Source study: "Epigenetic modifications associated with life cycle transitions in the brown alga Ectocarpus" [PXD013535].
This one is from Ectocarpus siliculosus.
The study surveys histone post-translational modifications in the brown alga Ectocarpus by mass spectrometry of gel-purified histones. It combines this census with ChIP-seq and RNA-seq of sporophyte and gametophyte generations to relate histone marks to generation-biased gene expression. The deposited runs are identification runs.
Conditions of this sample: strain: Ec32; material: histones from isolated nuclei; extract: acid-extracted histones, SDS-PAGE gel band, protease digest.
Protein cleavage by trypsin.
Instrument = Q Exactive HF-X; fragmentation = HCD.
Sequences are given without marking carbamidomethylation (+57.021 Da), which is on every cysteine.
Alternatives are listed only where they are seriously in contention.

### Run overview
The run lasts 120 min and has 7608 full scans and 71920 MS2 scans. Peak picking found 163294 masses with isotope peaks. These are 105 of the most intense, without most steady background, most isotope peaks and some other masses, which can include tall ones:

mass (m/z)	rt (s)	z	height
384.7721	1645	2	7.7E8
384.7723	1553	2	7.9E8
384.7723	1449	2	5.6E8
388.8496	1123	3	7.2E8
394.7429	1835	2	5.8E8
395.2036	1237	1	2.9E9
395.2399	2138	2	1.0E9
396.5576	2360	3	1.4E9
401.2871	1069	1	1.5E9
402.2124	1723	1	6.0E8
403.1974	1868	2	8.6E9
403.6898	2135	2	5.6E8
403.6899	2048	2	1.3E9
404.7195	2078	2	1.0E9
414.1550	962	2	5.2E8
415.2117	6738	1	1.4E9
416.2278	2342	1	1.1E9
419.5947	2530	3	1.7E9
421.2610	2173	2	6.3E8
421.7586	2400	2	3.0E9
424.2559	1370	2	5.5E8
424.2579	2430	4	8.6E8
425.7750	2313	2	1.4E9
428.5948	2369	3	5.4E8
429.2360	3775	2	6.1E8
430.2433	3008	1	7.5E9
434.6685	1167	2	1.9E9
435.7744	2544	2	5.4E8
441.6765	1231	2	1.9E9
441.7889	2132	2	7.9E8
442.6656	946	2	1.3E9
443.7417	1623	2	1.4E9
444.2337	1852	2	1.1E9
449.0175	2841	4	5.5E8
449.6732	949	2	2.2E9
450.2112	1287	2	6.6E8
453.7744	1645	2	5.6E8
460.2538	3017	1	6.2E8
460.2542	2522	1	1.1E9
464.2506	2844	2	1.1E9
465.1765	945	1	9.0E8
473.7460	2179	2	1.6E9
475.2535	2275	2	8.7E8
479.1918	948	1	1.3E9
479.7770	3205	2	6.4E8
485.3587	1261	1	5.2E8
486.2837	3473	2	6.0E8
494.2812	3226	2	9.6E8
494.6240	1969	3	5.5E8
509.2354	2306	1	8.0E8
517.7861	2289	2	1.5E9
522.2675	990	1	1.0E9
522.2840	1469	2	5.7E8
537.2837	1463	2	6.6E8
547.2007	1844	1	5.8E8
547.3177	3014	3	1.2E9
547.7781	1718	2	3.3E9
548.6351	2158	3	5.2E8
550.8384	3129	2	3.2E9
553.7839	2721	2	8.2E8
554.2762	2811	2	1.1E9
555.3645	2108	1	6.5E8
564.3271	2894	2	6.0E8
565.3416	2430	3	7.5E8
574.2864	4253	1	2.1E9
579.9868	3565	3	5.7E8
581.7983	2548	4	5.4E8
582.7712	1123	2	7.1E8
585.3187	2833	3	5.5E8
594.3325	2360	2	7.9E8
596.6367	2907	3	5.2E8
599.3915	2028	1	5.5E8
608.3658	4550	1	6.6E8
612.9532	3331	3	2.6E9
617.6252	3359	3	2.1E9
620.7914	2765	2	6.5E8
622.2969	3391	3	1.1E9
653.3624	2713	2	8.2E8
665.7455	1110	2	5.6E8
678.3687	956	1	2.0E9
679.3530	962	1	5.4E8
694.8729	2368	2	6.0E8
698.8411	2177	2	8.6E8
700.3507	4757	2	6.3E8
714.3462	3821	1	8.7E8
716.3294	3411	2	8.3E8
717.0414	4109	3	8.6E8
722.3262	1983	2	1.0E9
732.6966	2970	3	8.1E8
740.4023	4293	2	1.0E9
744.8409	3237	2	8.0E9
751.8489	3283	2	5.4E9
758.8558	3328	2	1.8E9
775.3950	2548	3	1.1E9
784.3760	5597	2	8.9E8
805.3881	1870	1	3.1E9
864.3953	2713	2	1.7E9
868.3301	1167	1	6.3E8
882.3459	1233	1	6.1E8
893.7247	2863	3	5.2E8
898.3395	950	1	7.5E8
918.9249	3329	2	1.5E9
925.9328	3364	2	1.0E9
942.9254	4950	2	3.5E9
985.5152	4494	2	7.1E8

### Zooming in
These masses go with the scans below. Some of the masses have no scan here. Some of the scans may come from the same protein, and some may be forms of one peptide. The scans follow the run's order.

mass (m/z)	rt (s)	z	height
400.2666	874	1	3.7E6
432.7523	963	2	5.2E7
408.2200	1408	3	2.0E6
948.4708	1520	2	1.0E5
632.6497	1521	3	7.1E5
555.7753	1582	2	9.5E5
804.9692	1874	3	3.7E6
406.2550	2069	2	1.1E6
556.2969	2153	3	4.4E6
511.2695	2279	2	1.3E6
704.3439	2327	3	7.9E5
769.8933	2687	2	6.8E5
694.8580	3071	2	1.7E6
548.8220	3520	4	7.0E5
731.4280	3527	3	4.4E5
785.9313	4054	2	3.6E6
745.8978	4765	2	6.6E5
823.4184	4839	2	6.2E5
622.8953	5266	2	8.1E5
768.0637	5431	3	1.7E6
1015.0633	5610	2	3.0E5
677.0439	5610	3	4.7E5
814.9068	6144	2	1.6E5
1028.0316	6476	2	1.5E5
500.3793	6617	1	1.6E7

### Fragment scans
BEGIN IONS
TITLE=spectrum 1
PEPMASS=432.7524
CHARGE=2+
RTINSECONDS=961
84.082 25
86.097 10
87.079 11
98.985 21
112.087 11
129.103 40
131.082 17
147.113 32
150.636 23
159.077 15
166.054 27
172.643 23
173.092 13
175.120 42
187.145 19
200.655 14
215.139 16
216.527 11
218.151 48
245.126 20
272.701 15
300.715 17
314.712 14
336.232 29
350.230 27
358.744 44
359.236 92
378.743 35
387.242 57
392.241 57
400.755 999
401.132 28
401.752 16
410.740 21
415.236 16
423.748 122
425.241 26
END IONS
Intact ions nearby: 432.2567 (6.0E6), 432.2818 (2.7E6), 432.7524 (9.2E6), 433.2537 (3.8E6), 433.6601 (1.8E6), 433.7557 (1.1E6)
Best match: no peptide assigned

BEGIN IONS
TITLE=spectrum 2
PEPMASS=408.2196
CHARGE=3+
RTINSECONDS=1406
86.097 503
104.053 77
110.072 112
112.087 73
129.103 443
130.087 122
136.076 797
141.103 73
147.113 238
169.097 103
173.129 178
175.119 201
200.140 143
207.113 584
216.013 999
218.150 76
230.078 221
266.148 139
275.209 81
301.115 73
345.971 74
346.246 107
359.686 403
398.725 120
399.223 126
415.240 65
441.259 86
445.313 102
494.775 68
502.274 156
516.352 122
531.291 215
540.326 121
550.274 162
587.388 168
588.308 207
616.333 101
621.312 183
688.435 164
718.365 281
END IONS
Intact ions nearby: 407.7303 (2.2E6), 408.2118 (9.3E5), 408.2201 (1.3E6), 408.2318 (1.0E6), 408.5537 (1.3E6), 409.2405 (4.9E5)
Best match: PPPAAAAAAESAAK [less likely, 35%]; PPAANRPDNAAK with an M+1 precursor [less likely, 20%]; KTDNFSSPKAK [less likely, 15%]
The fragments do not clearly separate these candidates.
From: Fimbrin (FIM1, D8LBI9), if the peptide is right
Fragment matches for the first candidate: y(1)-H2O at 129.103, y(1)-NH3 at 130.087, y(1) at 147.113, y(2)-H2O at 200.140, y(2) at 218.150, y(8)++ at 359.686, y(8) at 718.365

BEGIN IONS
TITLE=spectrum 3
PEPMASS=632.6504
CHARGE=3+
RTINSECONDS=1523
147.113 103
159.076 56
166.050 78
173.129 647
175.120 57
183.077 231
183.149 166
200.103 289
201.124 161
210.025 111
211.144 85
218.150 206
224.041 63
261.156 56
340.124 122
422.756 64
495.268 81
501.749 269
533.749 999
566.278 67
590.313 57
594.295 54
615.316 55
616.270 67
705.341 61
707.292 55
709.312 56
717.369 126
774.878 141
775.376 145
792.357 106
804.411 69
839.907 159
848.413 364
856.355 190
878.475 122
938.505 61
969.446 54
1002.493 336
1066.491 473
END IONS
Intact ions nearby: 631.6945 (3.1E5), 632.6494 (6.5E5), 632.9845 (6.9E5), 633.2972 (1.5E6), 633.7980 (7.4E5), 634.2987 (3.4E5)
Best match: SLFDSNKDGKVDKEDAK [almost certain, 99%]
From: EF-hand domain-containing protein (Esi_0112_0084, D8LD19)
Fragment matches: y(1) at 147.113, a(2) at 173.129, b(2) at 201.124, y(2) at 218.150, y(9)++ at 495.268, y(5) at 590.313, y(6) at 705.341, y(13)++ at 717.369, y(14)++ at 774.878, y(14)++ isotope at 775.376, y(7) at 804.411, b(15)++ at 839.907, y(15)++ at 848.413

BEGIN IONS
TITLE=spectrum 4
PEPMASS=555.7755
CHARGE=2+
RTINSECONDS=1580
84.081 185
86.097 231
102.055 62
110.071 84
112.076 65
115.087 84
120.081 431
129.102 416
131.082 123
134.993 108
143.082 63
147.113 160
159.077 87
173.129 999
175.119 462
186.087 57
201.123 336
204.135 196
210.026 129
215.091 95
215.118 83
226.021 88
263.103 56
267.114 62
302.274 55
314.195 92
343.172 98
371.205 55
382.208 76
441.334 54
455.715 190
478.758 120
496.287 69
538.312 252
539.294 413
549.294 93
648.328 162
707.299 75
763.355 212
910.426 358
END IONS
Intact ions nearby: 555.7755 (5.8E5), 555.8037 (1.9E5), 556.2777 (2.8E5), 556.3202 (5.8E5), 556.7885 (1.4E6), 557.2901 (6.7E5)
Compared with scan 3, the neutral mass is about 785.39 Da lighter. Recurring here: that scan's b(2) and y(1). Moved by the same mass, divided by the ion's charge: that scan's y(15)++ to 455.715 (y(8)++ here).
Best match: SLFDSNKDGK [almost certain, 99%]
From: EF-hand domain-containing protein (Esi_0112_0084, D8LD19)
Fragment matches: immonium K-NH3 at 84.081, immonium L/I at 86.097, immonium F at 120.081, y(1)-H2O at 129.102, y(1) at 147.113, a(2) at 173.129, b(2) at 201.123, y(2) at 204.135, internal FD at 263.103, y(8)++ at 455.715, y(6) at 648.328, y(7) at 763.355, y(8) at 910.426

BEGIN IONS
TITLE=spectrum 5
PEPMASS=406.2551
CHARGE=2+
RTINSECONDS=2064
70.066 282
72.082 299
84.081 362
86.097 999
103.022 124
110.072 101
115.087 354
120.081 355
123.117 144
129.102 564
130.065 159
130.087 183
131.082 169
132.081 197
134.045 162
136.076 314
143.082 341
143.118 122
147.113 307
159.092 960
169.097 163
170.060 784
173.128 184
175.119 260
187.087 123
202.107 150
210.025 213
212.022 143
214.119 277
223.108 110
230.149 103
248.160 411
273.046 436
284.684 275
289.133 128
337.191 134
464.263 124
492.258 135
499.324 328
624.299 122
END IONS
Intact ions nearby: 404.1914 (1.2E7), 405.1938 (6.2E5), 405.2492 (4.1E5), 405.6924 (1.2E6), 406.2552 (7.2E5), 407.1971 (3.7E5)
Best match: AAAVPALAK [highly likely, 95%]
From: Coatomer subunit gamma (CPC7, D7FHC8)
Fragment matches: immonium P at 70.066, immonium V at 72.082, immonium K-NH3 at 84.081, immonium L/I at 86.097, a(2) at 115.087, y(1)-H2O at 129.102, y(1)-NH3 at 130.087, b(2) at 143.082, y(1) at 147.113, b(3) at 214.119, y(5) at 499.324

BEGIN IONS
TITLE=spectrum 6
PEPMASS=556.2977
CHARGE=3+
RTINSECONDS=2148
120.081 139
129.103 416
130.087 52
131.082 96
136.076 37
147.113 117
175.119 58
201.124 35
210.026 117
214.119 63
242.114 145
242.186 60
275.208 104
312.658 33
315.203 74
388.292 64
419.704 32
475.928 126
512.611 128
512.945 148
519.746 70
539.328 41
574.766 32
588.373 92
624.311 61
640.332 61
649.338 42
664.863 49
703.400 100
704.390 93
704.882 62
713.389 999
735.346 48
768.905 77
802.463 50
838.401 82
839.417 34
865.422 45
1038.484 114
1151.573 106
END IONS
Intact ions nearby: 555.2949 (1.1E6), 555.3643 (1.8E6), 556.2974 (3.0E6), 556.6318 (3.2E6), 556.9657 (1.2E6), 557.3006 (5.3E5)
Best match: [+42.0106]-AQPGRSPEVDAELKK [almost certain, 99%]
From: Prefoldin subunit 6 (Esi_0160_0054, D7FLS7)
Fragment matches: y(1)-H2O at 129.103, y(1)-NH3 at 130.087, y(1) at 147.113, a(2) at 214.119, b(2) at 242.114, internal LK at 242.186, y(2) at 275.208, y(3) at 388.292, y(13)+++ at 475.928, y(5) at 588.373, internal PGRSPE at 624.311, y(12)++ at 664.863, y(6) at 703.400, y(13)-H2O++ at 704.390, y(13)-NH3++ at 704.882, y(13)++ at 713.389, y(14)-NH3++ at 768.905, y(7) at 802.463, b(8) at 865.422

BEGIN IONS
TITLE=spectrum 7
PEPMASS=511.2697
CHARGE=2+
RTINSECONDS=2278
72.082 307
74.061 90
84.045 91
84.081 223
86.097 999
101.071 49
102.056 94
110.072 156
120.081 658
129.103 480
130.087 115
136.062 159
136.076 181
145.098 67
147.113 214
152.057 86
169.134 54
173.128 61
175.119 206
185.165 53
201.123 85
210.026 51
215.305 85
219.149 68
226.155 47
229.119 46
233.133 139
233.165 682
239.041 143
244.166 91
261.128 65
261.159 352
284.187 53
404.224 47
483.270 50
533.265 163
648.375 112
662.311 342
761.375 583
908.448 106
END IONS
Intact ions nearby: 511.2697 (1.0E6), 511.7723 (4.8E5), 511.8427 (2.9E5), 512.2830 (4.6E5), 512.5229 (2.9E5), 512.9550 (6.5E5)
Best match: LFVEEQTR [almost certain, 99%]
From: Large ribosomal subunit protein bL21m (Esi_0071_0005, D7G607)
Fragment matches: immonium V at 72.082, immonium T at 74.061, immonium E-H2O at 84.045, immonium L/I at 86.097, immonium Q at 101.071, immonium E at 102.056, immonium F at 120.081, y(1) at 175.119, internal VE-CO at 201.123, internal VE at 229.119, a(2) at 233.165, b(2) at 261.159, y(3) at 404.224, y(4) at 533.265, y(5) at 662.311, y(6) at 761.375, y(7) at 908.448

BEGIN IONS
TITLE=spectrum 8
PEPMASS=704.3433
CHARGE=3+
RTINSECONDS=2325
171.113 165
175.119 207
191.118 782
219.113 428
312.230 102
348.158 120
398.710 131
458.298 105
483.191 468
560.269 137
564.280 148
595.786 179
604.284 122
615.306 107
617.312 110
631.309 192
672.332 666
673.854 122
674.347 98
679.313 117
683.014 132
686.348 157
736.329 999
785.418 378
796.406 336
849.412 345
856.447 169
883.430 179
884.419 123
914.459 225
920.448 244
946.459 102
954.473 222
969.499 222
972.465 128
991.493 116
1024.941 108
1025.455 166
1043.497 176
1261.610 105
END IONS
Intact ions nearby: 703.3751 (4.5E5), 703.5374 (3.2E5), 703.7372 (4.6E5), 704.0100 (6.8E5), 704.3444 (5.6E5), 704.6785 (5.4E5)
Best match: AFEEKQKEEAAIGDEIM[+15.9949]R with an M+1 precursor [almost certain, 99%]
From: Prefoldin subunit 6 (Esi_0160_0054, D7FLS7)
Fragment matches: internal IG at 171.113, y(1) at 175.119, a(2) at 191.118, b(2) at 219.113, b(3) at 348.158, b(9)++ at 560.269, y(4) at 564.280, b(10)++ at 595.786, b(11)++ at 631.309, y(6)-CH4SO at 672.332, y(5) at 679.313, y(6) at 736.329, y(7)-CH4SO at 785.418, y(7) at 849.412, y(16)-CH4SO++ at 914.459, y(8) at 920.448, y(16)++ at 946.459, b(8)-H2O at 972.465, y(9) at 991.493, b(11) at 1261.610

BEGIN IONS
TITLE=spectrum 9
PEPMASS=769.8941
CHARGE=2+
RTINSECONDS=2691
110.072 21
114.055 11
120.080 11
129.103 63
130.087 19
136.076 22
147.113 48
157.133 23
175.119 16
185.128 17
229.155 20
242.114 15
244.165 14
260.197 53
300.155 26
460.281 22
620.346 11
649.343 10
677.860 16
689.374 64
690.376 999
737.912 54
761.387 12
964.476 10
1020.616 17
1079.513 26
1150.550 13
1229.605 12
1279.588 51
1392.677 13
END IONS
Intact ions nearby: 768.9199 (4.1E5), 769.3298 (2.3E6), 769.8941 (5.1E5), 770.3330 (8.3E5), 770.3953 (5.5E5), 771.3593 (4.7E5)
Compared with scan 6, the neutral mass is about 128.10 Da lighter. Recurring here: scan 6's b(2) and y(1). Moved by the same mass, divided by the ion's charge: that scan's y(3) to 260.197 (y(2) here), y(5) to 460.281 (y(4) here), y(13)++ to 649.343 (y(12)++ here).
Best match: [+42.0106]-AQPGRSPEVDAELK [almost certain, 99%]
From: Prefoldin subunit 6 (Esi_0160_0054, D7FLS7)
Fragment matches: b(1) at 114.055, y(1)-H2O at 129.103, y(1)-NH3 at 130.087, y(1) at 147.113, b(2) at 242.114, y(2) at 260.197, y(4) at 460.281, y(12)++ at 649.343, prec-NH3++ at 761.387, b(10) at 1079.513, b(11) at 1150.550, b(12) at 1279.588, b(13) at 1392.677

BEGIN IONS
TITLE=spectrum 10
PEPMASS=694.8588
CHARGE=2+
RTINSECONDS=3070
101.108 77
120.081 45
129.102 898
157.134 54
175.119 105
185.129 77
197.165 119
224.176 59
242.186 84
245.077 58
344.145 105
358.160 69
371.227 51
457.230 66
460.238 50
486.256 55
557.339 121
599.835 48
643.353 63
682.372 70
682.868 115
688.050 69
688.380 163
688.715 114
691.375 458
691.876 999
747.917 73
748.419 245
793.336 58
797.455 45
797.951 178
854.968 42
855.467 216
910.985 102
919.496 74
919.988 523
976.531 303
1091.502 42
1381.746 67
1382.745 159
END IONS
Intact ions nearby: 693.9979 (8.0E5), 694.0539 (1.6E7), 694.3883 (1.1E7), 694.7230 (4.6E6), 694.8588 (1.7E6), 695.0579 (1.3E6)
Best match: ALLGQLGEM[+15.9949]PSEK [highly likely, 90%]
From: Fimbrin (FIM1, D8LBI9)
Fragment matches: immonium K at 101.108, y(1)-H2O at 129.102, a(2) at 157.134, b(2) at 185.129, y(4) at 460.238, y(7) at 793.336, y(10) at 1091.502

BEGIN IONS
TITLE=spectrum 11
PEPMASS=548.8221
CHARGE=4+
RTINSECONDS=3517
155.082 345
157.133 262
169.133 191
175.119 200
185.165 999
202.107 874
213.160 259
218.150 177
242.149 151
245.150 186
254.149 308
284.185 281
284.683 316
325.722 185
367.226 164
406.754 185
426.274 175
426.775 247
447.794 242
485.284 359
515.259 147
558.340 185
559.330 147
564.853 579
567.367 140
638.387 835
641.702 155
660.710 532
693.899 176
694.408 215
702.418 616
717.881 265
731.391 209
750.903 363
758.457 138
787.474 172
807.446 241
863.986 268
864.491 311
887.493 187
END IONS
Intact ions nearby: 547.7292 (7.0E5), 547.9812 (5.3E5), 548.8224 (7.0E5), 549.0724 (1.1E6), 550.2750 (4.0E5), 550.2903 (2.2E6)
Best match: LVGPVLIKQDLEEAKQNVAK [highly likely, 90%]
From: Prefoldin subunit 6 (Esi_0160_0054, D7FLS7)
Fragment matches: a(2) at 185.165, b(2) at 213.160, y(2) at 218.150, internal VGP at 254.149, y(17)+++ at 641.702, y(18)+++ at 660.710, y(13)++ at 750.903, y(7) at 758.457, y(14)++ at 807.446, y(15)++ at 863.986, y(15)++ isotope at 864.491, y(8) at 887.493

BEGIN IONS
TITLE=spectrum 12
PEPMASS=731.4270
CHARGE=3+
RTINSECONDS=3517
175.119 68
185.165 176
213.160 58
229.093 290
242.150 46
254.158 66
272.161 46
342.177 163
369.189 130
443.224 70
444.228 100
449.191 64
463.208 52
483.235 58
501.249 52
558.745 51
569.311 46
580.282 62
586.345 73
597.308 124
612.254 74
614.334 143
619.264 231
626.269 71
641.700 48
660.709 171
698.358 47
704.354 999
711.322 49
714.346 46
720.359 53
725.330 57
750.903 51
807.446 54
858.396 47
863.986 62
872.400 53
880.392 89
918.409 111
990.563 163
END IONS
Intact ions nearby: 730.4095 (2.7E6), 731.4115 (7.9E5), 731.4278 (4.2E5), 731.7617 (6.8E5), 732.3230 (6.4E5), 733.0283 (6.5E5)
Same neutral mass as scan 11, at another charge and at about the same time. The peaks in common include scan 11's b(2), y(13)++, y(14)++, y(15)++, y(17)+++ and y(18)+++.
Best match: LVGPVLIKQDLEEAKQNVAK [about even, 60%]
From: Prefoldin subunit 6 (Esi_0160_0054, D7FLS7), if the peptide is right
Fragment matches: a(2) at 185.165, b(2) at 213.160, y(17)+++ at 641.700, y(18)+++ at 660.709, y(13)++ at 750.903, y(14)++ at 807.446, y(15)++ at 863.986, y(18)++ at 990.563

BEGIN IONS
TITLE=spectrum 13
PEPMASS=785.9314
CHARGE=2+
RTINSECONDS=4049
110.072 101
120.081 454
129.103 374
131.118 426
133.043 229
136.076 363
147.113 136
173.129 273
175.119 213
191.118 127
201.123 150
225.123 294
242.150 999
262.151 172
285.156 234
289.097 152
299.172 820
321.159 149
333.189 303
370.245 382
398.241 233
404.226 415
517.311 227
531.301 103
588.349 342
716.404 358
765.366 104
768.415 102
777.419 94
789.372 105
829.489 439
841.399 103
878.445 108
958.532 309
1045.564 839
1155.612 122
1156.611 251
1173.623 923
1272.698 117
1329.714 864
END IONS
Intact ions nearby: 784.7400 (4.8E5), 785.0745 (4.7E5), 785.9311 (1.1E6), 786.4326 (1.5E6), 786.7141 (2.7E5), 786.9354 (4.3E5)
Best match: LQGVQSELQALAASR [almost certain, 99%]
From: Prefoldin subunit 6 (Esi_0160_0054, D7FLS7)
Fragment matches: y(1) at 175.119, b(2)-NH3 at 225.123, b(2) at 242.150, y(2) at 262.151, internal QGV at 285.156, b(3) at 299.172, y(3) at 333.189, a(4) at 370.245, b(4) at 398.241, y(4) at 404.226, y(5) at 517.311, y(6) at 588.349, y(7) at 716.404, prec-NH3++ at 777.419, y(8) at 829.489, y(9) at 958.532, y(10) at 1045.564, y(11)-H2O at 1155.612, y(11) at 1173.623, y(12) at 1272.698, y(13) at 1329.714

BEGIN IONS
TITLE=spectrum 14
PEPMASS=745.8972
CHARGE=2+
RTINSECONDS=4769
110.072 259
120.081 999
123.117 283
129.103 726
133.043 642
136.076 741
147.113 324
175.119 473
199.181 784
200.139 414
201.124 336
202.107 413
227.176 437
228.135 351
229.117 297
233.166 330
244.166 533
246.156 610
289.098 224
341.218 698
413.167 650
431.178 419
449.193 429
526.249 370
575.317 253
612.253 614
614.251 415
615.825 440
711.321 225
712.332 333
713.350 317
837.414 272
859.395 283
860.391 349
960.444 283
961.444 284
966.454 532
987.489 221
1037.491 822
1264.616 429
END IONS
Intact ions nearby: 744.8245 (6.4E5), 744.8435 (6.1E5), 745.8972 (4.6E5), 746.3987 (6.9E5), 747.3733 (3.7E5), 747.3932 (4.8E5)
Best match: LINLAEFDTIDAR [almost certain, 99%]
From: Fimbrin (FIM1, D8LBI9)
Fragment matches: immonium F at 120.081, y(1) at 175.119, a(2) at 199.181, b(2) at 227.176, y(2) at 246.156, b(3) at 341.218, y(5) at 575.317, y(7) at 837.414, y(8) at 966.454, y(9) at 1037.491, y(11) at 1264.616

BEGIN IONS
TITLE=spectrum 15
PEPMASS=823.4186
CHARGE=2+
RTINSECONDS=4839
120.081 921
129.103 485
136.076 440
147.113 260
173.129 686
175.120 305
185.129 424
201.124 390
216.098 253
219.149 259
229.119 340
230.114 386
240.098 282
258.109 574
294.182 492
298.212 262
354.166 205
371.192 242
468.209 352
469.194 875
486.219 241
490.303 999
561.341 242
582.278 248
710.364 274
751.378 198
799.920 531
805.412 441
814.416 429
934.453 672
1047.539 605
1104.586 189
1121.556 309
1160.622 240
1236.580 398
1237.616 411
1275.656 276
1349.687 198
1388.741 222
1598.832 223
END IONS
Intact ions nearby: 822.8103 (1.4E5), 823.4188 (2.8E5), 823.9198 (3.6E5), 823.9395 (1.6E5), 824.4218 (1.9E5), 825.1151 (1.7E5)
Best match: QELDLLEDEAPVFK [almost certain, 99%]
From: Prefoldin subunit 6 (Esi_0160_0054, D7FLS7)
Fragment matches: immonium F at 120.081, y(1)-H2O at 129.103, y(1) at 147.113, internal LD-CO at 201.124, internal LD at 229.119, a(2) at 230.114, b(2)-H2O at 240.098, b(2) at 258.109, y(2) at 294.182, b(3)-NH3 at 354.166, b(3) at 371.192, b(4)-H2O at 468.209, b(4)-NH3 at 469.194, b(4) at 486.219, y(4) at 490.303, y(5) at 561.341, b(5)-NH3 at 582.278, y(7) at 805.412, prec-H2O++ at 814.416, y(8) at 934.453, y(9) at 1047.539, y(10) at 1160.622, y(11) at 1275.656, y(12) at 1388.741

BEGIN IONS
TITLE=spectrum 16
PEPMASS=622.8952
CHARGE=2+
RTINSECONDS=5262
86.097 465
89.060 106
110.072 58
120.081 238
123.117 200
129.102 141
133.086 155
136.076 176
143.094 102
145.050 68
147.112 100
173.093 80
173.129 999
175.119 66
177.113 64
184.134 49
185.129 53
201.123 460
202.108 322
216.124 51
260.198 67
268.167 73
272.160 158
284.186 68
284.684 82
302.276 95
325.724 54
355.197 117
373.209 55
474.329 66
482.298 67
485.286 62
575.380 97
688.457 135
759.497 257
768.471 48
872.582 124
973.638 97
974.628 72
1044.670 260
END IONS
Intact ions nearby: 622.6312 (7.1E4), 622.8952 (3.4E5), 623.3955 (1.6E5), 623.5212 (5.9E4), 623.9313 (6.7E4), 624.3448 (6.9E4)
Best match: SIATLAITTLLK [almost certain, 99%]
From: Coatomer subunit gamma (CPC7, D7FHC8)
Fragment matches: immonium L/I at 86.097, y(1)-H2O at 129.102, y(1) at 147.112, internal AT at 173.093, a(2) at 173.129, internal IA at 185.129, b(2) at 201.123, y(2) at 260.198, b(3) at 272.160, b(4)-H2O at 355.197, b(4) at 373.209, y(4) at 474.329, y(5) at 575.380, y(6) at 688.457, y(7) at 759.497, y(8) at 872.582, y(9) at 973.638, y(10) at 1044.670

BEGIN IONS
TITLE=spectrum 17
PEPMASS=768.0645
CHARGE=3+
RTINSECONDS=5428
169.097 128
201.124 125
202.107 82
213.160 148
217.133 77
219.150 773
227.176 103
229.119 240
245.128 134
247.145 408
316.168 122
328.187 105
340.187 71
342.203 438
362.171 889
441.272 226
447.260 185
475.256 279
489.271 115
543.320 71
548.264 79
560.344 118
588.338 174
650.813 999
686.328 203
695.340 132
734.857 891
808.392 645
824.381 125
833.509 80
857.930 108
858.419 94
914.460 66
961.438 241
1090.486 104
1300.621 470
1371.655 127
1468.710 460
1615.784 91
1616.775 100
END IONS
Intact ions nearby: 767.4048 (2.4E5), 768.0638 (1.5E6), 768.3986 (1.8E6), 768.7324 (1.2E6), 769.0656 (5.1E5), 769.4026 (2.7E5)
Best match: FVDLLVFPAPLEHEFSGQEK [almost certain, 99%]
From: Fimbrin (FIM1, D8LBI9)
Fragment matches: internal PA at 169.097, internal DL-CO at 201.124, internal LV at 213.160, internal FP-CO at 217.133, a(2) at 219.150, internal LL at 227.176, internal DL at 229.119, internal FP at 245.128, b(2) at 247.145, internal FPA at 316.168, internal VDL at 328.187, internal PLE at 340.187, internal DLL at 342.203, b(3) at 362.171, internal VDLL at 441.272, a(4) at 447.260, b(4) at 475.256, y(5) at 548.264, a(5) at 560.344, b(5) at 588.338, y(11)++ at 650.813, y(12)++ at 686.328, y(6) at 695.340, y(13)++ at 734.857, y(14)++ at 808.392, y(7) at 824.381, y(15)++ at 857.930, y(16)++ at 914.460, y(8) at 961.438, y(9) at 1090.486, y(11) at 1300.621, y(12) at 1371.655, y(13) at 1468.710, y(14) at 1615.784, y(14) isotope at 1616.775

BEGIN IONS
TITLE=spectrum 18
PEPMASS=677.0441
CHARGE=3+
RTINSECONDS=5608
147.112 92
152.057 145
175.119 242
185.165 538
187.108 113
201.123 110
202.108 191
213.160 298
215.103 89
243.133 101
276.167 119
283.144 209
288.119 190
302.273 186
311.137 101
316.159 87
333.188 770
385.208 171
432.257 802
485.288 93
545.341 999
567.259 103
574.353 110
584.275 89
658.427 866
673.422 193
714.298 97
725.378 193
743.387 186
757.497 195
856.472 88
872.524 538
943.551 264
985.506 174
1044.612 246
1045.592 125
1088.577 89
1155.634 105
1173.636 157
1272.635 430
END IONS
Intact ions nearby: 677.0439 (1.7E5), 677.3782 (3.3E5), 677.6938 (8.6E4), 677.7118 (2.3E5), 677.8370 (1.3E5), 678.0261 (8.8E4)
Best match: LVGDVGTTLETADVLLVGTR [almost certain, 99%]
From: Large ribosomal subunit protein bL21m (Esi_0071_0005, D7G607)
Fragment matches: y(1) at 175.119, a(2) at 185.165, internal DV-CO at 187.108, b(2) at 213.160, internal DV at 215.103, internal LE at 243.133, y(2) at 276.167, internal TAD at 288.119, y(3)-NH3 at 316.159, y(3) at 333.188, b(4) at 385.208, y(4) at 432.257, y(5) at 545.341, y(6) at 658.427, b(8)-H2O at 725.378, b(8) at 743.387, y(7) at 757.497, b(9) at 856.472, y(8) at 872.524, y(9) at 943.551, b(10) at 985.506, y(10) at 1044.612, y(11)-H2O at 1155.634, y(11) at 1173.636, b(13) at 1272.635

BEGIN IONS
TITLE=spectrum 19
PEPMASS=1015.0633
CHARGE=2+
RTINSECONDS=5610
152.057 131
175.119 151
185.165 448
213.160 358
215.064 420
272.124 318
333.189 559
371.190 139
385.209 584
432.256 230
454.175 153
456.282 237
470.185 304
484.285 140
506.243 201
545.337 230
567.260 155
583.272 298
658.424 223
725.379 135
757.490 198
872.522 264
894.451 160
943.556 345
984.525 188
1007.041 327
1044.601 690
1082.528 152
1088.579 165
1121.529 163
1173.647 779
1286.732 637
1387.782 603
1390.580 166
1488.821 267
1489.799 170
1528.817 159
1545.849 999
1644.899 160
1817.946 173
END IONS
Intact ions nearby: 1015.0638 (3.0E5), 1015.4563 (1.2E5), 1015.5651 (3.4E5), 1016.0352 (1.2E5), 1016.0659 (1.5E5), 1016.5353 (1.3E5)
Same neutral mass as scan 18, at another charge and at about the same time. Recurring here: that scan's y(4), y(5), y(6), y(7), y(8), y(9), y(10) and y(11).
Best match: LVGDVGTTLETADVLLVGTR [almost certain, 99%]
From: Large ribosomal subunit protein bL21m (Esi_0071_0005, D7G607)
Fragment matches: y(1) at 175.119, a(2) at 185.165, b(2) at 213.160, internal VGD at 272.124, y(3) at 333.189, internal VGDV at 371.190, b(4) at 385.209, y(4) at 432.256, a(5) at 456.282, b(5) at 484.285, y(5) at 545.337, y(6) at 658.424, b(8)-H2O at 725.379, y(7) at 757.490, y(8) at 872.522, y(9) at 943.556, y(10) at 1044.601, y(11) at 1173.647, y(12) at 1286.732, y(13) at 1387.782, y(14) at 1488.821, y(15)-NH3 at 1528.817, y(15) at 1545.849, y(16) at 1644.899

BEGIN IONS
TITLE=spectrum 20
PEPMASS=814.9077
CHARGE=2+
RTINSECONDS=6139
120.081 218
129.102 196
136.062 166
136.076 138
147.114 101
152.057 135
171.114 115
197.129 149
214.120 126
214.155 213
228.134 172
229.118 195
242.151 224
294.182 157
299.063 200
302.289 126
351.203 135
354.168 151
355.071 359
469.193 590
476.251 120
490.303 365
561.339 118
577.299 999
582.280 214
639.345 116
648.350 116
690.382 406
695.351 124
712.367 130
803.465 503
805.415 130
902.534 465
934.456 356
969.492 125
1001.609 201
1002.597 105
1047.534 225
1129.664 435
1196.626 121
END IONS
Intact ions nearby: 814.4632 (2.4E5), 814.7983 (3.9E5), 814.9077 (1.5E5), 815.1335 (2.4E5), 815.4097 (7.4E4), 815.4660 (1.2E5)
Relative to scan 15, this peptide measures about 17.02 Da lighter. Recurring here: scan 15's y(1), y(2), y(4), y(5), y(7), y(8) and y(9). Moved by the same mass: that scan's b(3) to 354.168, b(4) to 469.193.
Best match: [-17.0265]-QELDLLEDEAPVFK [almost certain, 99%]
From: Prefoldin subunit 6 (Esi_0160_0054, D7FLS7)
Fragment matches: immonium F at 120.081, y(1)-H2O at 129.102, y(1) at 147.114, y(2) at 294.182, b(3) at 354.168, b(4) at 469.193, y(4) at 490.303, y(5) at 561.339, b(5) at 582.280, y(6) at 690.382, b(6) at 695.351, y(7) at 805.415, y(8) at 934.456, y(9) at 1047.534

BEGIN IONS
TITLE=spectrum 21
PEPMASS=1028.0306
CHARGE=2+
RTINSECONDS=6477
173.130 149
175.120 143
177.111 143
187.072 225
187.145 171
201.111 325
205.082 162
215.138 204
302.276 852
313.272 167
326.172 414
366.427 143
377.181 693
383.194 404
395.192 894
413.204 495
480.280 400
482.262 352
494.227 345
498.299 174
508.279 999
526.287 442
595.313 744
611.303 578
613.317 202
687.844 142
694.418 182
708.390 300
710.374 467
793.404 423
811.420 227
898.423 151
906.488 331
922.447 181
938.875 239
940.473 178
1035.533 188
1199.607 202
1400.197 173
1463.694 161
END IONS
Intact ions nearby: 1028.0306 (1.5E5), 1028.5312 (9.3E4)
Best match: no peptide assigned

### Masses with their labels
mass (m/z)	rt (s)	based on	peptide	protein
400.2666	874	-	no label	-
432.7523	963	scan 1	no label	-
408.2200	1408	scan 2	PPPAAAAAAESAAK (only a guess)	FIM1, if the peptide is right
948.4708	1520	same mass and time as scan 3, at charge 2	SLFDSNKDGKVDKEDAK	EF-hand domain-containing protein (D8LD19)
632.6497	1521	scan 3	SLFDSNKDGKVDKEDAK	EF-hand domain-containing protein (D8LD19)
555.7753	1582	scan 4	SLFDSNKDGK	EF-hand domain-containing protein (D8LD19)
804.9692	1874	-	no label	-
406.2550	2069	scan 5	AAAVPALAK	CPC7
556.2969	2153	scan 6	[+42.0106]-AQPGRSPEVDAELKK	Prefoldin subunit 6 (D7FLS7)
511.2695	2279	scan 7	LFVEEQTR	Large ribosomal subunit protein bL21m (D7G607)
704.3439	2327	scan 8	AFEEKQKEEAAIGDEIM[+15.9949]R with an M+1 precursor	Prefoldin subunit 6 (D7FLS7)
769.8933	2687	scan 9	[+42.0106]-AQPGRSPEVDAELK	Prefoldin subunit 6 (D7FLS7)
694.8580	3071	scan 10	ALLGQLGEM[+15.9949]PSEK	FIM1
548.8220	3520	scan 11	LVGPVLIKQDLEEAKQNVAK	Prefoldin subunit 6 (D7FLS7)
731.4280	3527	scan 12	LVGPVLIKQDLEEAKQNVAK (uncertain)	Prefoldin subunit 6 (D7FLS7), if the peptide is right
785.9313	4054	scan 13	LQGVQSELQALAASR	Prefoldin subunit 6 (D7FLS7)
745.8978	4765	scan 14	LINLAEFDTIDAR	FIM1
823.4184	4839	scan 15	QELDLLEDEAPVFK	Prefoldin subunit 6 (D7FLS7)
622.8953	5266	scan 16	SIATLAITTLLK	CPC7
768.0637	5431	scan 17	FVDLLVFPAPLEHEFSGQEK	FIM1
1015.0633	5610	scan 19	LVGDVGTTLETADVLLVGTR	Large ribosomal subunit protein bL21m (D7G607)
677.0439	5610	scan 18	LVGDVGTTLETADVLLVGTR	Large ribosomal subunit protein bL21m (D7G607)
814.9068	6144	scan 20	[-17.0265]-QELDLLEDEAPVFK	Prefoldin subunit 6 (D7FLS7)
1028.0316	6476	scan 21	no label	-
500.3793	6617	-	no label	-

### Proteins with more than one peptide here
- Scans 3 and 4: 2 peptides of EF-hand domain-containing protein (Esi_0112_0084, D8LD19). These scans cover residues 163-179 of its 210 residues.
- Scans 5 and 16: 2 peptides of Coatomer subunit gamma (CPC7, D7FHC8). These scans cover residues 228-239 and 378-386 of its 806 residues.
- Scans 6, 8, 9, 11, 13, 15 and 20: 6 peptides of Prefoldin subunit 6 (Esi_0160_0054, D7FLS7). These scans cover residues 2-31, 46-79 and 94-111 of its 132 residues. Scan 12 may belong here too.
- Scans 7, 18 and 19: 2 peptides of Large ribosomal subunit protein bL21m (Esi_0071_0005, D7G607). These scans cover residues 198-217 and 234-241 of its 276 residues.
- Scans 10, 14 and 17: 3 peptides of Fimbrin (FIM1, D8LBI9). These scans cover residues 4-23, 48-60 and 167-179 of its 892 residues. Scan 2 may belong here too.